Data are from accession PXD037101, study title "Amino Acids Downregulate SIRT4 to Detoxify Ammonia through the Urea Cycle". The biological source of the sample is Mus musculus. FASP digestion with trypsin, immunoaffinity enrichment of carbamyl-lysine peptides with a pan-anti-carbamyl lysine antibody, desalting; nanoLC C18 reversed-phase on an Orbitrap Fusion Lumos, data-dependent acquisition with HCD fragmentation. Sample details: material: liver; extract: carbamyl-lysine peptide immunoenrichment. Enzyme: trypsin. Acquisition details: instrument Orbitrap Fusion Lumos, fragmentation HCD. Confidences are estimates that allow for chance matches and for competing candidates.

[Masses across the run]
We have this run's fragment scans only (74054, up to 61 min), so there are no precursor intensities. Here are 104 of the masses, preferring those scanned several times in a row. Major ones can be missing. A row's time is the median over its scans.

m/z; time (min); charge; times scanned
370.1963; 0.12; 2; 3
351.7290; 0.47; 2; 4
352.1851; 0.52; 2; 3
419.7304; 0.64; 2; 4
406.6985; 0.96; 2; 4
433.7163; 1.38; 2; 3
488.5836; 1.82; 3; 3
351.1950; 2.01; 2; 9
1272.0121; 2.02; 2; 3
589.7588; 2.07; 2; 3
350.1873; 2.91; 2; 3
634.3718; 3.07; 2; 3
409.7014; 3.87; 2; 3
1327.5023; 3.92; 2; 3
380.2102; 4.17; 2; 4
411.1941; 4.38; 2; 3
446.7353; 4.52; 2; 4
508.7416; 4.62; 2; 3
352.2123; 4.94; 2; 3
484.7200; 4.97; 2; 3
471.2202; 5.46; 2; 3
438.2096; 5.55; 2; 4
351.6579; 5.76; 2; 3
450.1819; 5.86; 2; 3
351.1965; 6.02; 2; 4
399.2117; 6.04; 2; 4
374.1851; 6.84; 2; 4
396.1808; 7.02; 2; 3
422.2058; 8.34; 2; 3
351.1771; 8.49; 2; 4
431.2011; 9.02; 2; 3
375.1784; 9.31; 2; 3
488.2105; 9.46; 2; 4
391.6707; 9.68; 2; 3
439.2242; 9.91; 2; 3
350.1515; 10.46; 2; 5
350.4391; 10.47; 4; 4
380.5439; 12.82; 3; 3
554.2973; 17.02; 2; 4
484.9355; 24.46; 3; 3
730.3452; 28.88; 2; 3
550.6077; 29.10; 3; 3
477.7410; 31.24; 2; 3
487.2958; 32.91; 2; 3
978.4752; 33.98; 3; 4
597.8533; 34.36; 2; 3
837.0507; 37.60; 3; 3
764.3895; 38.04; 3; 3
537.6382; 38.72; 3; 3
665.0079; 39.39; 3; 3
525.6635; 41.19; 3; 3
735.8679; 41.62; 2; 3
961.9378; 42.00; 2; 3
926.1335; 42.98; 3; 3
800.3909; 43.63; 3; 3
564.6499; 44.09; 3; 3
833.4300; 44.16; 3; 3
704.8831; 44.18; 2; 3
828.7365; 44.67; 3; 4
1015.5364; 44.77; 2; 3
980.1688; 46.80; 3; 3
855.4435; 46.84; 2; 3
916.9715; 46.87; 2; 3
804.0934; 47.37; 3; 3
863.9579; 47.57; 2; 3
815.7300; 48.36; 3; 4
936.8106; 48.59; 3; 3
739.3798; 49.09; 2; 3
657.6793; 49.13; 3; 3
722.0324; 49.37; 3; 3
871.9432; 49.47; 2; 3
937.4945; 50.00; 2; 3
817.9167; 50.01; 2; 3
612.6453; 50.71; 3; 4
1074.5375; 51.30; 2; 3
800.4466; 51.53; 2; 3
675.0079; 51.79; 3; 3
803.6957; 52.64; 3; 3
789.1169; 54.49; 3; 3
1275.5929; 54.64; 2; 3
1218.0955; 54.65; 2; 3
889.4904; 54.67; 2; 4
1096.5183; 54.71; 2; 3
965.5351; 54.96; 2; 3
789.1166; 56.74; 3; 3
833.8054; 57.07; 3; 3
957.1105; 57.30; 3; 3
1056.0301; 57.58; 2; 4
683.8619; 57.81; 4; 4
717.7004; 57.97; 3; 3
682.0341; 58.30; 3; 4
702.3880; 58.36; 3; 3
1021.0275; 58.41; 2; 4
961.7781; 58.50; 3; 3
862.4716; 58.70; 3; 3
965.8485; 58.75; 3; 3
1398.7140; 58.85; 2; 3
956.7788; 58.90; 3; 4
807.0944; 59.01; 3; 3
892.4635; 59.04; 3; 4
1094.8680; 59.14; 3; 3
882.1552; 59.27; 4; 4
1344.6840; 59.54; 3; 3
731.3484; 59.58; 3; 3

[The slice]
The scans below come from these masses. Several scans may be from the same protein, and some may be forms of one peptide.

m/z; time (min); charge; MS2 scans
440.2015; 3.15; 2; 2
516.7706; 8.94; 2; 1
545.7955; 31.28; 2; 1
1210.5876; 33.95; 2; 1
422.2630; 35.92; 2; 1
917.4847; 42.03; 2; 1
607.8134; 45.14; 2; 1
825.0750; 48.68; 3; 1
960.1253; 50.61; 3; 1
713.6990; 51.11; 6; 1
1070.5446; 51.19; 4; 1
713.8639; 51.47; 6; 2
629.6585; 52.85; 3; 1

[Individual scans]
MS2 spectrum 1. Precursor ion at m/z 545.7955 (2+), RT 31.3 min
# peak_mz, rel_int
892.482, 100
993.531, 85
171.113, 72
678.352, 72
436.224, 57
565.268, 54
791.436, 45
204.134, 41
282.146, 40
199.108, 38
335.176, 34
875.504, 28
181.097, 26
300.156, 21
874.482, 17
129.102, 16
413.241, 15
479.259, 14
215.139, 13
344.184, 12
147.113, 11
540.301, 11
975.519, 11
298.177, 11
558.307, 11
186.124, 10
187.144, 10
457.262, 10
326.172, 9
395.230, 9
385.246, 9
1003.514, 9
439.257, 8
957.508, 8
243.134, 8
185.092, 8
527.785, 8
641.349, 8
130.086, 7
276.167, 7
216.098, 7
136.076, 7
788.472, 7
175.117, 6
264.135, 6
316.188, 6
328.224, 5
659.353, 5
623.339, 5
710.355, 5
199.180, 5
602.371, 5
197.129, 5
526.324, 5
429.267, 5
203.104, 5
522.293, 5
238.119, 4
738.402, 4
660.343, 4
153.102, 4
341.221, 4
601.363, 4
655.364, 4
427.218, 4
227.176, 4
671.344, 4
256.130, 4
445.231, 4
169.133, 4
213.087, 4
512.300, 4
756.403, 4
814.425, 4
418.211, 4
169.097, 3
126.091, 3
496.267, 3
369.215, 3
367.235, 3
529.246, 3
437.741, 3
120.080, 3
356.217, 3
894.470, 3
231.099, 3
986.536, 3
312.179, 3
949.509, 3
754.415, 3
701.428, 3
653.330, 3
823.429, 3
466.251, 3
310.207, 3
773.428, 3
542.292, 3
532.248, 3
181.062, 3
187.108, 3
What each peak is: 147.113 y1, 204.134 y2, 335.176 y3, 436.224 y4, 565.268 y5, 678.352 y6, 791.436 y7, 892.482 y8, 993.531 y9, 199.108 b2, 300.156 b3, 413.241 b4, 526.324 b5, 655.364 b6, 129.102 y1-H2O, 130.086 y1-NH3, 186.124 y2-H2O, 187.108 y2-NH3, 418.211 y4-H2O, 660.343 y6-H2O, 773.428 y7-H2O, 437.741 y8-H2O++, 975.519 y9-H2O, 181.097 b2-H2O, 282.146 b3-H2O, 395.230 b4-H2O, 738.402 b7-H2O, 171.113 a2, 385.246 a4, 185.092 int(TT-H2O), 187.144 int(TL-CO), 197.129 int(TL-H2O), 199.180 int(LI-CO), 203.104 int(TT), 213.087 int(ET-H2O), 215.139 int(TL), 227.176 int(LI), 231.099 int(ET), 243.134 int(IE), 298.177 int(TTL-H2O), 316.188 int(TTL), 326.172 int(IET-H2O), 328.224 int(TLI), 344.184 int(IET), 356.217 int(LIE)
Possible identities:
1) PTTLIETMGK - confident
From: UDP-glucuronosyltransferase (Ugt2b36, Q3UEP4)

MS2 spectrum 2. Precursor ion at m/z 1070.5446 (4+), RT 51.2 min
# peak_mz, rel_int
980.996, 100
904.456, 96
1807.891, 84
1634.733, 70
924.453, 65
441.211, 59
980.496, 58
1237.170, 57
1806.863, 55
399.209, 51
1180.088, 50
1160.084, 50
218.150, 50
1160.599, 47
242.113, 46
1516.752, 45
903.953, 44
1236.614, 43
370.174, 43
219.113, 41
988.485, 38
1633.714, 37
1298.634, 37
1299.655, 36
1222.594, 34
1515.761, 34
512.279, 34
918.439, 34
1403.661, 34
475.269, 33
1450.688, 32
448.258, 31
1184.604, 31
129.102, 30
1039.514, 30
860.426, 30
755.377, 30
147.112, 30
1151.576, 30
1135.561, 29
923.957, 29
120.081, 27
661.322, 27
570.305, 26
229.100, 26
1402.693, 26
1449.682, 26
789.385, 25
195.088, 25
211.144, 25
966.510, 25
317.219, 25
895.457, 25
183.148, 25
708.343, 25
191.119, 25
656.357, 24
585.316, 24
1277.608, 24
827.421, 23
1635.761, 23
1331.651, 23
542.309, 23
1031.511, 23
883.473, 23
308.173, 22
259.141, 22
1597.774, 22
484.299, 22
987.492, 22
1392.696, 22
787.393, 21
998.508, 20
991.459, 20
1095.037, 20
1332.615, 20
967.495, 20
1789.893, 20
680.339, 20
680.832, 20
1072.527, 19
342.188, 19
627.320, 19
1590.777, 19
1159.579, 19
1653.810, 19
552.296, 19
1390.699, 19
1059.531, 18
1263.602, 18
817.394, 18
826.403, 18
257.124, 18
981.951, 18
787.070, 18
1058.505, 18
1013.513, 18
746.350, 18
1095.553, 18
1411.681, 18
What each peak is: 147.112 y1, 218.150 y2, 317.219 y3, 448.258 y4, 585.316 y5, 656.357 y6, 883.473 y8, 998.508 y9, 1135.561 y10, 1263.602 y11, 1392.696 y12, 1449.682 y13, 1806.863 y16, 903.953 y16++, 1159.579 y21++, 987.492 y37++++, 219.113 b2, 570.305 b5, 627.320 b6, 755.377 b8, 1332.615 b13, 1403.661 b14, 1516.752 b15, 1653.810 b16, 827.421 b16++, 924.453 b18++, 980.996 b19++, 1095.037 b21++, 1151.576 b22++, 1180.088 b23++, 787.070 b23+++, 1236.614 b24++, 1277.608 b36+++, 129.102 y1-H2O, 980.496 y9-H2O, 1789.893 y16-NH3, 552.296 b5-H2O, 1635.761 b16-H2O, 191.119 a2, 542.309 a5, 308.173 int(HGI), 399.209 int(GIPM), 120.081 F immonium, 904.456 y16++ isotope, 1160.084 y21++ isotope, 1450.688 y13 isotope
Possible identities:
1) AFITHGGAN[Deamidated]GLYEAIHHGIPMIGIPLFGEQHDNIAHMVAK selected as M+1 - probable
From: UDP-glucuronosyltransferase (Ugt2b36, Q3UEP4)

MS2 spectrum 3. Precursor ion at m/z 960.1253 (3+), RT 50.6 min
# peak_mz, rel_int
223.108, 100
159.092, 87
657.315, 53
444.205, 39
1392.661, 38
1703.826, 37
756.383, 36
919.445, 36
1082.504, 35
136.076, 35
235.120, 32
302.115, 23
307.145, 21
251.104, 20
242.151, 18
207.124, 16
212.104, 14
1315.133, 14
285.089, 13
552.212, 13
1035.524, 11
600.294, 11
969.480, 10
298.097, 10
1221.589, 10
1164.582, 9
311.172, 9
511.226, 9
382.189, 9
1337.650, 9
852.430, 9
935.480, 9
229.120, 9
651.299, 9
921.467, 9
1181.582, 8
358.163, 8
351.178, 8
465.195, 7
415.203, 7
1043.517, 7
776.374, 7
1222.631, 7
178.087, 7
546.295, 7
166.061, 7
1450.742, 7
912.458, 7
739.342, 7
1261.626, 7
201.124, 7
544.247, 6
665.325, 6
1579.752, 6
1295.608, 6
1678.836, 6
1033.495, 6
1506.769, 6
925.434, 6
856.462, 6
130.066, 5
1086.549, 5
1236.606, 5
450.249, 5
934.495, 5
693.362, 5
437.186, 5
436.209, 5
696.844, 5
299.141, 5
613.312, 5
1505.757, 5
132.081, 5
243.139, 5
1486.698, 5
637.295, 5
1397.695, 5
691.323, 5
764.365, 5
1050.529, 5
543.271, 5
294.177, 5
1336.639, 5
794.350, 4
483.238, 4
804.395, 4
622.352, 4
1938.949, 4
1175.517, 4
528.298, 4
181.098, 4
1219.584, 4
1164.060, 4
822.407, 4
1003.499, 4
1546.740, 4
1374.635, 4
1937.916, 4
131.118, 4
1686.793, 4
What each peak is: 307.145 y2, 444.205 y3, 543.271 y4, 600.294 y5, 657.315 y6, 756.383 y7, 919.445 y8, 1082.504 y9, 1181.582 y10, 1295.608 y11, 1392.661 y12, 696.844 y12++, 1505.757 y13, 1703.826 y15, 852.430 y15++, 969.480 y17++, 1221.589 y21++, 251.104 b2, 437.186 b3, 552.212 b4, 794.350 b6, 1175.517 b9, 1486.698 b12, 739.342 y7-NH3, 912.458 y16-NH3++, 223.108 a2, 201.124 int(DL-CO), 207.124 int(PH-CO), 212.104 int(PN), 229.120 int(DL), 235.120 int(PH), 298.097 int(HC[Carbamidomethyl]), 302.115 int(WD), 311.172 int(PNV), 351.178 int(GGVH), 358.163 int(DLE), 382.189 int(FPH), 622.352 int(PTLPNV), 637.295 int(PNVYY), 136.076 Y immonium, 159.092 W immonium, 1506.769 y13 isotope
Possible identities:
1) SYWDLEFPHPTLPNVYYVGGVHC[Carbamidomethyl]K - confident
From: UDP-glucuronosyltransferase (Ugt2b36, Q3UEP4)

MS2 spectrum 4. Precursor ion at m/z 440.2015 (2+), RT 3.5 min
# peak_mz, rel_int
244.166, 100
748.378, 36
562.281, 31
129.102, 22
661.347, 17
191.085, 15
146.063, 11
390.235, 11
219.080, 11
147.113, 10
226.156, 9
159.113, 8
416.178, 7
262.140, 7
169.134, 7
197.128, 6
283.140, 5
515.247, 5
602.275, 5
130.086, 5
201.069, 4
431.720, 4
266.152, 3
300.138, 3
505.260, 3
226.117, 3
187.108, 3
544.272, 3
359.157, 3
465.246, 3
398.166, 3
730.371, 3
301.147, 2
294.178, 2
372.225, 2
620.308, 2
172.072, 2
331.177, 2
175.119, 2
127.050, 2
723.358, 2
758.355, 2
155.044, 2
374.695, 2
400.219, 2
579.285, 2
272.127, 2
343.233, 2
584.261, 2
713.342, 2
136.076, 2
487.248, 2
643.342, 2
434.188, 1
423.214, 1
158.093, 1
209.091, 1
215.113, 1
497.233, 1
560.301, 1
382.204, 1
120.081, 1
What each peak is: 147.113 y1, 294.178 y2, 465.246 y4, 579.285 y5, 172.072 b2, 129.102 y1-H2O, 130.086 y1-NH3, 155.044 b2-NH3, 120.081 F immonium
Possible identities:
1) GNENGNFK - probable
From: Desmocollin-2 (Dsc2, P55292) (or a close relative)
Likely co-fragmented peptide: MSVGDKDK (2+), giving 219.080 b2, 262.140 y2, 390.235 y3, 505.260 y4, 562.281 y5, 661.347 y6, 748.378 y7

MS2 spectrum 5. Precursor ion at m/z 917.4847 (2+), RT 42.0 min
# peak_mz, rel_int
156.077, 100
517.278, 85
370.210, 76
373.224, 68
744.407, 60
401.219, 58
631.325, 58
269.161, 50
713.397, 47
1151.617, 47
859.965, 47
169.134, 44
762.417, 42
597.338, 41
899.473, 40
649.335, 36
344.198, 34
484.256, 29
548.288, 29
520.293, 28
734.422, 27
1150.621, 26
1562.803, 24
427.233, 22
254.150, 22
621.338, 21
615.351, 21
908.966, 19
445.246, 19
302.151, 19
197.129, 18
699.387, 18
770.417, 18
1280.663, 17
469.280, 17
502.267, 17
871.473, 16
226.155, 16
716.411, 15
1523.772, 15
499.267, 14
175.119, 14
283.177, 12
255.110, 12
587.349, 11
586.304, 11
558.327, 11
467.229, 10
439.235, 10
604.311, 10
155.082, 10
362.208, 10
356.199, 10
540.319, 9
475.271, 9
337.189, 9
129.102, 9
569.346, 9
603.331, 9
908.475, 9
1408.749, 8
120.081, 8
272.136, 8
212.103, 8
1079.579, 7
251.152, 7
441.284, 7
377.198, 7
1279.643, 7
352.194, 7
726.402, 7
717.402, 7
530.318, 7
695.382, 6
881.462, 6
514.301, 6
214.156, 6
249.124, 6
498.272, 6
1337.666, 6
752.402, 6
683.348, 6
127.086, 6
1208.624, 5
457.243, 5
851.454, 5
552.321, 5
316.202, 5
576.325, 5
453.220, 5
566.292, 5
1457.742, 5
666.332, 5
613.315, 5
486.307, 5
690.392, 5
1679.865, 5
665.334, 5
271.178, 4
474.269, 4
What each peak is: 175.119 y1, 566.292 y4, 1151.617 y9, 1280.663 y10, 1408.749 y11, 1523.772 y12, 1679.865 y14, 155.082 b2, 212.103 b3, 548.288 y4-H2O, 127.086 a2, 908.475 parent-H2O++, 908.966 parent-NH3++, 120.081 F immonium
Possible identities:
1) GPGVDKEPLN[Deamidated]LFYVER - possible
From: Desmocollin-2 (Dsc2, P55292), if the peptide is right

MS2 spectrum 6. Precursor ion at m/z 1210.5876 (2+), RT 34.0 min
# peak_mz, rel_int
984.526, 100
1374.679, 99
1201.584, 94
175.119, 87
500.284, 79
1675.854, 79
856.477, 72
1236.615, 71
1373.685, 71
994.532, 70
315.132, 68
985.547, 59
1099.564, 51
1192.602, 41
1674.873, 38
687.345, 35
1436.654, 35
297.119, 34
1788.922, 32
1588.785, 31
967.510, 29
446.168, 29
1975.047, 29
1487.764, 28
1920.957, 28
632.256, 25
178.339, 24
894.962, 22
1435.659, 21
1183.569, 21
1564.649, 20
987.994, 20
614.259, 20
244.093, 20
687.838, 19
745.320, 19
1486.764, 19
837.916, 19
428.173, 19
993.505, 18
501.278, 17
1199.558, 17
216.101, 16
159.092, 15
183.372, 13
What each peak is: 175.119 y1, 500.284 y4, 856.477 y7, 984.526 y8, 1099.564 y9, 1236.615 y10, 1373.685 y11, 687.345 y11++, 1486.764 y12, 837.916 y14++, 244.093 b2, 315.132 b3, 446.168 b4, 632.256 b5, 745.320 b6, 1183.569 b10, 1435.659 b12, 967.510 y8-NH3, 297.119 b3-H2O, 216.101 a2, 1201.584 parent-NH3++, 159.092 W immonium, 1374.679 y11 isotope, 1436.654 b12 isotope, 1487.764 y12 isotope
Possible identities:
1) ENAMWLSTIHHDQPMKPLDR selected as M+1 - confident
From: UDP-glucuronosyltransferase (Ugt2b36, Q3UEP4)

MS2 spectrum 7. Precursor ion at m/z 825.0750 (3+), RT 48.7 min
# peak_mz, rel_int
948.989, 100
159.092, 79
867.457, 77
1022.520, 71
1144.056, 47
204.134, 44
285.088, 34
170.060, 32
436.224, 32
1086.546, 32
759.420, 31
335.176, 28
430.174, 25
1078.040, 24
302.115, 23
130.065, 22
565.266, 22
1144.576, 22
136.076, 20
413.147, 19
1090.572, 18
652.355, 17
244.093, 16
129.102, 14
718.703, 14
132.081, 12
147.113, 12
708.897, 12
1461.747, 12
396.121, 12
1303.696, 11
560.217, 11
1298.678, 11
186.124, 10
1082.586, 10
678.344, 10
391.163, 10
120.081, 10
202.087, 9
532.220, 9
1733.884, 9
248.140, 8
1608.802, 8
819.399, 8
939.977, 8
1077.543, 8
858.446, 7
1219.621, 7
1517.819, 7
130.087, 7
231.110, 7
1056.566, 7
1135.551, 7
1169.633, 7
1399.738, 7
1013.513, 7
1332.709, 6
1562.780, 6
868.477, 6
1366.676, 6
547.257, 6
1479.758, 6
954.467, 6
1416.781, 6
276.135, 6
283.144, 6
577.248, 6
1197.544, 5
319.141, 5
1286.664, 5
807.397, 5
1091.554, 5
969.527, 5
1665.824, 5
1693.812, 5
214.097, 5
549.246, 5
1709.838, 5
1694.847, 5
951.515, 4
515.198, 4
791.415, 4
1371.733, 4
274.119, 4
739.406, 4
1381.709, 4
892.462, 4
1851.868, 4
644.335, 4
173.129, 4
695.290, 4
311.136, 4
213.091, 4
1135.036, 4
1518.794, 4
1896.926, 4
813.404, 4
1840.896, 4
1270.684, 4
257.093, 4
Against scan 1, the neutral mass is about 1382.63 Da heavier. Shared peaks include that scan's y1, y2, y3, y4, y5 and y6.
What each peak is: 147.113 y1, 204.134 y2, 335.176 y3, 436.224 y4, 565.266 y5, 678.344 y6, 1090.572 y10, 1303.696 y12, 652.355 y12++, 1416.781 y13, 708.897 y13++, 1517.819 y14, 759.420 y14++, 1733.884 y16, 867.457 y16++, 948.989 y17++, 1022.520 y18++, 1086.546 y19++, 1144.056 y20++, 302.115 b2, 430.174 b3, 577.248 b4, 1135.551 b19++, 129.102 y1-H2O, 130.087 y1-NH3, 186.124 y2-H2O, 547.257 y5-H2O, 1286.664 y12-NH3, 1399.738 y13-NH3, 858.446 y16-H2O++, 939.977 y17-H2O++, 1013.513 y18-H2O++, 1077.543 y19-H2O++, 1078.040 y19-NH3++, 413.147 b3-NH3, 560.217 b4-NH3, 274.119 a2, 549.246 a4, 819.399 parent-NH3+++, 244.093 int(DQ), 248.140 int(QF-CO), 276.135 int(QF), 283.144 int(FY-CO), 311.136 int(FY), 391.163 int(DQF), 120.081 F immonium, 136.076 Y immonium, 159.092 W immonium
Possible identities:
1) WDQFYSETLGRPTTLIETMGK - confident
From: UDP-glucuronosyltransferase (Ugt2b36, Q3UEP4)

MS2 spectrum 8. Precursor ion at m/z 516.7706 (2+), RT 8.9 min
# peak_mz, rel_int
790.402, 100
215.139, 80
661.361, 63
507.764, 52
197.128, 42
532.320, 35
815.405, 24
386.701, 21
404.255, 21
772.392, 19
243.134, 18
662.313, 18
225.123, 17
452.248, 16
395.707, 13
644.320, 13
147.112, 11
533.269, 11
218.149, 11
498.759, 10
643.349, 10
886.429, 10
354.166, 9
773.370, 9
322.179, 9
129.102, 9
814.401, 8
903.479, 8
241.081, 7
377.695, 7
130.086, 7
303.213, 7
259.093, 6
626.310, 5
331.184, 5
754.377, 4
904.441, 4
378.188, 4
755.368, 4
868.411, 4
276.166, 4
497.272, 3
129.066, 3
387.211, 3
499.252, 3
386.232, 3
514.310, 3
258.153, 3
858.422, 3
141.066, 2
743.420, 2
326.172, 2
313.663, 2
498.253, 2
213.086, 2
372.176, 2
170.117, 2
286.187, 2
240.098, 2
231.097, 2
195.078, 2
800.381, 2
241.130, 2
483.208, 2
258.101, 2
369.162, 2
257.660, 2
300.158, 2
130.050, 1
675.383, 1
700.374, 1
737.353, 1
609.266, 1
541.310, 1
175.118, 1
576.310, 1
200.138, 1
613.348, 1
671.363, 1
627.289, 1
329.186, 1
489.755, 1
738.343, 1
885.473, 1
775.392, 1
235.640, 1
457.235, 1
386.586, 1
What each peak is: 147.112 y1, 303.213 y2, 532.320 y4, 661.361 y5, 331.184 y5++, 790.402 y6, 395.707 y6++, 903.479 y7, 452.248 y7++, 243.134 b2, 372.176 b3, 886.429 b7, 129.102 y1-H2O, 130.086 y1-NH3, 286.187 y2-NH3, 514.310 y4-H2O, 257.660 y4-H2O++, 258.153 y4-NH3++, 643.349 y5-H2O, 322.179 y5-H2O++, 772.392 y6-H2O, 773.370 y6-NH3, 386.701 y6-H2O++, 885.473 y7-H2O, 225.123 b2-H2O, 354.166 b3-H2O, 483.208 b4-H2O, 868.411 b7-H2O, 215.139 a2, 507.764 parent-H2O++, 231.097 int(EE-CO), 241.081 int(EE-H2O), 259.093 int(EE)
Possible identities:
1) ELEEQTRK - confident
From: Radixin (Rdx, P26043)

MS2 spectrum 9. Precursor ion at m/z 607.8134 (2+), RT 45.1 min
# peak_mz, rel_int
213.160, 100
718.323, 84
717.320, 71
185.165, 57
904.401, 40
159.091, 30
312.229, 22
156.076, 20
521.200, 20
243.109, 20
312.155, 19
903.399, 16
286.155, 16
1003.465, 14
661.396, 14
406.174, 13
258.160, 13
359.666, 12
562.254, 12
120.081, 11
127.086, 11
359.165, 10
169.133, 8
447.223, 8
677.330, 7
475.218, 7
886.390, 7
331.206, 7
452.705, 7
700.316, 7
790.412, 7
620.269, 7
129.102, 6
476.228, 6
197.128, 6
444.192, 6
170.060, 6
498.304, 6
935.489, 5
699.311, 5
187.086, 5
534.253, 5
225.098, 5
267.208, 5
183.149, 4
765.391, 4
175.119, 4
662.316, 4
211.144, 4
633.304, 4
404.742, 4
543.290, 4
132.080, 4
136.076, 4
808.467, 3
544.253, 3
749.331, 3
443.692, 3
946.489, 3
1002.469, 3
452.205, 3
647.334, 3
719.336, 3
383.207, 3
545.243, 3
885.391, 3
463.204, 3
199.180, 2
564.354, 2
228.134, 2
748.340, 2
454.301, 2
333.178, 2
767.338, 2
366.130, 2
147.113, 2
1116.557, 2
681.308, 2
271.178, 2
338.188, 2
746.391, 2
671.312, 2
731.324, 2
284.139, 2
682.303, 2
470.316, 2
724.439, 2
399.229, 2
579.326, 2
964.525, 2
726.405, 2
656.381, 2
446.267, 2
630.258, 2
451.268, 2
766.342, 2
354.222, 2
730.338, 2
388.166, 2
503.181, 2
What each peak is: 156.076 y1, 243.109 y2, 406.174 y3, 521.200 y4, 620.269 y5, 717.320 y6, 359.165 y6++, 903.399 y7, 452.205 y7++, 1002.469 y8, 213.160 b2, 312.229 b3, 498.304 b4, 225.098 y2-H2O, 388.166 y3-H2O, 699.311 y6-H2O, 885.391 y7-H2O, 185.165 a2, 470.316 a4, 169.133 int(PV-CO), 197.128 int(PV), 258.160 int(VW-CO), 284.139 int(WP), 286.155 int(VW), 312.155 int(PVD), 366.130 int(DYS), 383.207 int(VWP), 475.218 int(PVDY), 562.254 int(PVDYS), 136.076 Y immonium, 159.091 W immonium
Possible identities:
1) VLVWPVDYSH - confident
From: UDP-glucuronosyltransferase (Ugt2b36, Q3UEP4)

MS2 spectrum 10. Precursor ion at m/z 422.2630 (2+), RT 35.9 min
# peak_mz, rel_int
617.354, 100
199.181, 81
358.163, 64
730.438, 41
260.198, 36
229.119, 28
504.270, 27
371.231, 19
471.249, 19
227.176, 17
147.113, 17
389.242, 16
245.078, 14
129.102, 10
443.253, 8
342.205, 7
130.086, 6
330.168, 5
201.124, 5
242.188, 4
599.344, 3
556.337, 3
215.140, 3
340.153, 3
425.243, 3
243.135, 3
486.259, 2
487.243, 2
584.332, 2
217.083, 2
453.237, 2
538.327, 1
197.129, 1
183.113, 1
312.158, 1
What each peak is: 147.113 y1, 260.198 y2, 389.242 y3, 504.270 y4, 617.354 y5, 730.438 y6, 227.176 b2, 584.332 b5, 129.102 y1-H2O, 130.086 y1-NH3, 242.188 y2-H2O, 371.231 y3-H2O, 486.259 y4-H2O, 487.243 y4-NH3, 599.344 y5-H2O, 199.181 a2, 556.337 a5, 201.124 int(LD-CO), 215.140 int(EL-CO), 217.083 int(DE-CO), 229.119 int(LD), 243.135 int(EL), 245.078 int(DE), 340.153 int(LDE-H2O), 342.205 int(ILD), 358.163 int(LDE), 471.249 int(ILDE)
Possible identities:
1) IILDELK - confident
From: UDP-glucuronosyltransferase (Ugt2b36, Q3UEP4)

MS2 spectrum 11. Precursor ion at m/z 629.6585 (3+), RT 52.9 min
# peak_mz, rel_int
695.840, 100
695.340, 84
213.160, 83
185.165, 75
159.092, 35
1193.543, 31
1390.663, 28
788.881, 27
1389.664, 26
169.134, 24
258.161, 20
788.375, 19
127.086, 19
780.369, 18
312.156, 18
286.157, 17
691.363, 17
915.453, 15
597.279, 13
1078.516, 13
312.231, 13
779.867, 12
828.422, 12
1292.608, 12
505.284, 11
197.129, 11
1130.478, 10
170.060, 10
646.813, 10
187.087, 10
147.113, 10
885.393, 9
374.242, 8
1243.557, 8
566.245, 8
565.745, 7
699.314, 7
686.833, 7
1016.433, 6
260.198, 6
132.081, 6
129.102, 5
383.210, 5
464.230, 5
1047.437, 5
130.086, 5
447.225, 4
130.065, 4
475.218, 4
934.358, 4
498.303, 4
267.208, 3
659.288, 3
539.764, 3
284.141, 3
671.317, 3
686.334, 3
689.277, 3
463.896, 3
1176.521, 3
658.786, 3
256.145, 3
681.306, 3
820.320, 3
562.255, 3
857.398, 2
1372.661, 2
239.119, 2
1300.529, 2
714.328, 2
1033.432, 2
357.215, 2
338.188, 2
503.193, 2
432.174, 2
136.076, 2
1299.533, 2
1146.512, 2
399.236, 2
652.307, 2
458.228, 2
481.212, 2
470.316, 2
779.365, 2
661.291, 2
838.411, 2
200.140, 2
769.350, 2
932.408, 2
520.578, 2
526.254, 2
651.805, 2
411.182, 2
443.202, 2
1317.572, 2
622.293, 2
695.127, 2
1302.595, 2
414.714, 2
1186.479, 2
Against scan 9, the neutral mass is about 672.34 Da heavier. Recurring here: scan 9's b2, b3 and b4. Moved by the same mass: scan 9's y1 to 828.422 (y6 here), y2 to 915.453 (y7 here), y3 to 1078.516 (y8 here), y4 to 1193.543 (y9 here), y5 to 1292.608 (y10 here).
What each peak is: 147.113 y1, 260.198 y2, 374.242 y3, 505.284 y4, 691.363 y5, 828.422 y6, 414.714 y6++, 915.453 y7, 458.228 y7++, 1078.516 y8, 539.764 y8++, 1193.543 y9, 597.279 y9++, 1292.608 y10, 646.813 y10++, 1389.664 y11, 695.340 y11++, 788.375 y12++, 213.160 b2, 312.231 b3, 498.303 b4, 129.102 y1-H2O, 130.086 y1-NH3, 357.215 y3-NH3, 1176.521 y9-NH3, 1372.661 y11-NH3, 686.334 y11-H2O++, 686.833 y11-NH3++, 779.365 y12-H2O++, 779.867 y12-NH3++, 185.165 a2, 470.316 a4, 169.134 int(PV-CO), 197.129 int(PV), 256.145 int(WP-CO), 258.161 int(VW-CO), 284.141 int(WP), 286.157 int(VW), 312.156 int(PVD), 383.210 int(VWP), 432.174 int(WMN), 475.218 int(PVDY), 503.193 int(DYSH), 562.255 int(PVDYS), 699.314 int(PVDYSH), 136.076 Y immonium, 159.092 W immonium, 695.840 y11++ isotope, 780.369 y12-NH3++ isotope, 788.881 y12++ isotope, 1390.663 y11 isotope
Possible identities:
1) VLVWPVDYSHWMNIK - confident
From: UDP-glucuronosyltransferase (Ugt2b36, Q3UEP4)

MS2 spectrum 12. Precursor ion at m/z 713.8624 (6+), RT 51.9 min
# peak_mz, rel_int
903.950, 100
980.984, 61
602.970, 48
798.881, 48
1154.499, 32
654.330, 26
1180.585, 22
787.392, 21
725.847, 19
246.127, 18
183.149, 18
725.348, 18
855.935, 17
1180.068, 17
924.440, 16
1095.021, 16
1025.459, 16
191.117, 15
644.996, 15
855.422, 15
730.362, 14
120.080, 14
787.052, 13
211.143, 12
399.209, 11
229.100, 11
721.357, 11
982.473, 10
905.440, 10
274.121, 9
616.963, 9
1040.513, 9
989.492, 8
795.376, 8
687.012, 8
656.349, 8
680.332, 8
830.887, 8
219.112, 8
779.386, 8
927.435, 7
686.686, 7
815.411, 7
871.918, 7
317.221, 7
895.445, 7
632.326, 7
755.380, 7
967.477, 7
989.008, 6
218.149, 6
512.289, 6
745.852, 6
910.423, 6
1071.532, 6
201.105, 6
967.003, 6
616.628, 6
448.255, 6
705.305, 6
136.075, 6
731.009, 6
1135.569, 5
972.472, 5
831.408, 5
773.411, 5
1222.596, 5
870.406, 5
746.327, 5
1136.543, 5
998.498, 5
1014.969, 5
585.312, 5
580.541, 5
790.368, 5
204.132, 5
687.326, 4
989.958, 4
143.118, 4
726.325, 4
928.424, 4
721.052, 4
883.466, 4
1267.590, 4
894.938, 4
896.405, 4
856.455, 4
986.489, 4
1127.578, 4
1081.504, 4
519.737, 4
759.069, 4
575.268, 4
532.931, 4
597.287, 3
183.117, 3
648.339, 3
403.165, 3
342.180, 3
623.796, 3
What each peak is: 218.149 y2, 317.221 y3, 448.255 y4, 585.312 y5, 656.349 y6, 883.466 y8, 998.498 y9, 1135.569 y10, 632.326 y11++, 725.348 y13++, 798.881 y14++, 532.931 y14+++, 855.422 y15++, 903.950 y16++, 602.970 y16+++, 989.008 y18++, 773.411 y21+++, 219.112 b2, 755.380 b8, 870.406 b9, 927.435 b10, 1040.513 b11, 924.440 b18++, 616.628 b18+++, 980.984 b19++, 654.330 b19+++, 686.686 b20+++, 1095.021 b21++, 730.362 b21+++, 1180.068 b23++, 787.052 b23+++, 623.796 y11-NH3++, 790.368 y14-NH3++, 894.938 y16-H2O++, 895.445 y16-NH3++, 201.105 b2-H2O, 910.423 b10-NH3, 972.472 b19-NH3++, 191.117 a2, 183.149 int(IP-CO), 211.143 int(IP), 229.100 int(PM), 512.289 int(PMIGI), 120.080 F immonium, 136.075 Y immonium, 616.963 b18+++ isotope, 725.847 y13++ isotope, 787.392 b23+++ isotope
Possible identities:
1) AFITHGGAN[Deamidated]GLYEAIHHGIPMIGIPLFGEQHDNIAHMVAK - confident
From: UDP-glucuronosyltransferase (Ugt2b36, Q3UEP4)

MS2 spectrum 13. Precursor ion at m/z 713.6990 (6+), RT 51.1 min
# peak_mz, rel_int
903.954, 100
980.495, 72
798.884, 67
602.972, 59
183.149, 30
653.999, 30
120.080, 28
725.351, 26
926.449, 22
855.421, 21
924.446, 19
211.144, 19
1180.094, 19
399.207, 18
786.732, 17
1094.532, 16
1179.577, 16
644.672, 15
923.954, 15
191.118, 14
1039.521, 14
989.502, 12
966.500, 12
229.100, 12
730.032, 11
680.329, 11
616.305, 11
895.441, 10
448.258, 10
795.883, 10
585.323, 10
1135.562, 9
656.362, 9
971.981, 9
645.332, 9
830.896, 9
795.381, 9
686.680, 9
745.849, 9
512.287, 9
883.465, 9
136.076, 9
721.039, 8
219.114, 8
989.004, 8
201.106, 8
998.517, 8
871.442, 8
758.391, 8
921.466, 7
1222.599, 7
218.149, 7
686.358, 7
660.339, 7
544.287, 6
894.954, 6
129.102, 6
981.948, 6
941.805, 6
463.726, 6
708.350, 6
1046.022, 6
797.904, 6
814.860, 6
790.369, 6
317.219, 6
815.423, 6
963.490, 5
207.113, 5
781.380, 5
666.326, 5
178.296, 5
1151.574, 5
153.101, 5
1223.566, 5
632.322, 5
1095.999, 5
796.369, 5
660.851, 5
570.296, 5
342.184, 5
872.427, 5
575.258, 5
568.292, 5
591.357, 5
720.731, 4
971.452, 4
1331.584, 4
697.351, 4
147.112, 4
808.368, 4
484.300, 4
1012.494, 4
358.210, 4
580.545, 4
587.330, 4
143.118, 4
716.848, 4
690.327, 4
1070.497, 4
Relative to scan 12, the neutral mass is about 0.98 Da lighter. Shared peaks include that scan's y10, y11++, y13++, y14++, y15++, y16++, y16+++ and y18++. Shifted by that mass, divided by the ion's charge: scan 12's b10 to 926.449, b11 to 1039.521, b18++ to 923.954, b18+++ to 616.305, b19++ to 980.495.
What each peak is: 147.112 y1, 218.149 y2, 317.219 y3, 448.258 y4, 585.323 y5, 656.362 y6, 883.465 y8, 998.517 y9, 1135.562 y10, 568.292 y10++, 632.322 y11++, 725.351 y13++, 798.884 y14++, 855.421 y15++, 903.954 y16++, 602.972 y16+++, 989.004 y18++, 921.466 y25+++, 219.114 b2, 570.296 b5, 926.449 b10, 463.726 b10++, 1039.521 b11, 666.326 b13++, 758.391 b15++, 895.441 b17++, 923.954 b18++, 616.305 b18+++, 980.495 b19++, 653.999 b19+++, 686.358 b20+++, 1094.532 b21++, 730.032 b21+++, 1179.577 b23++, 786.732 b23+++, 129.102 y1-H2O, 716.848 y13-NH3++, 790.369 y14-NH3++, 894.954 y16-H2O++, 971.981 b19-NH3++, 191.118 a2, 183.149 int(IP-CO), 201.106 int(PM-CO), 211.144 int(IP), 229.100 int(PM), 342.184 int(IPM), 358.210 int(PLF), 399.207 int(GIPM), 512.287 int(PMIGI), 120.080 F immonium, 136.076 Y immonium, 989.502 y18++ isotope
Possible identities:
1) AFITHGGANGLYEAIHHGIPMIGIPLFGEQHDNIAHMVAK - confident
From: UDP-glucuronosyltransferase (Ugt2b36, Q3UEP4)

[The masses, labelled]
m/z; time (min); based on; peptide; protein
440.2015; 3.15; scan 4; GNENGNFK; Dsc2 (or a close relative)
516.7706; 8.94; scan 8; ELEEQTRK; Rdx
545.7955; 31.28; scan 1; PTTLIETMGK; Ugt2b36
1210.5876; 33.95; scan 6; ENAMWLSTIHHDQPMKPLDR selected as M+1; Ugt2b36
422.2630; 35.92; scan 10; IILDELK; Ugt2b36
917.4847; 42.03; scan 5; GPGVDKEPLN[Deamidated]LFYVER (uncertain); Dsc2, if the peptide is right
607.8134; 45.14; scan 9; VLVWPVDYSH; Ugt2b36
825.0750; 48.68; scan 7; WDQFYSETLGRPTTLIETMGK; Ugt2b36
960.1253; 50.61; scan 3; SYWDLEFPHPTLPNVYYVGGVHC[Carbamidomethyl]K; Ugt2b36
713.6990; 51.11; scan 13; AFITHGGANGLYEAIHHGIPMIGIPLFGEQHDNIAHMVAK; Ugt2b36
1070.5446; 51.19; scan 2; AFITHGGAN[Deamidated]GLYEAIHHGIPMIGIPLFGEQHDNIAHMVAK selected as M+1; Ugt2b36
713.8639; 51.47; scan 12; AFITHGGAN[Deamidated]GLYEAIHHGIPMIGIPLFGEQHDNIAHMVAK; Ugt2b36
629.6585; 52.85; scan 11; VLVWPVDYSHWMNIK; Ugt2b36

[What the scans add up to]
- Scans 1, 2, 3, 6, 7, 9, 10, 11, 12 and 13: 8 peptides of UDP-glucuronosyltransferase (Ugt2b36, Q3UEP4). These scans cover residues 26-47, 233-253, 261-284, 371-410 and 441-460 of its 530 residues.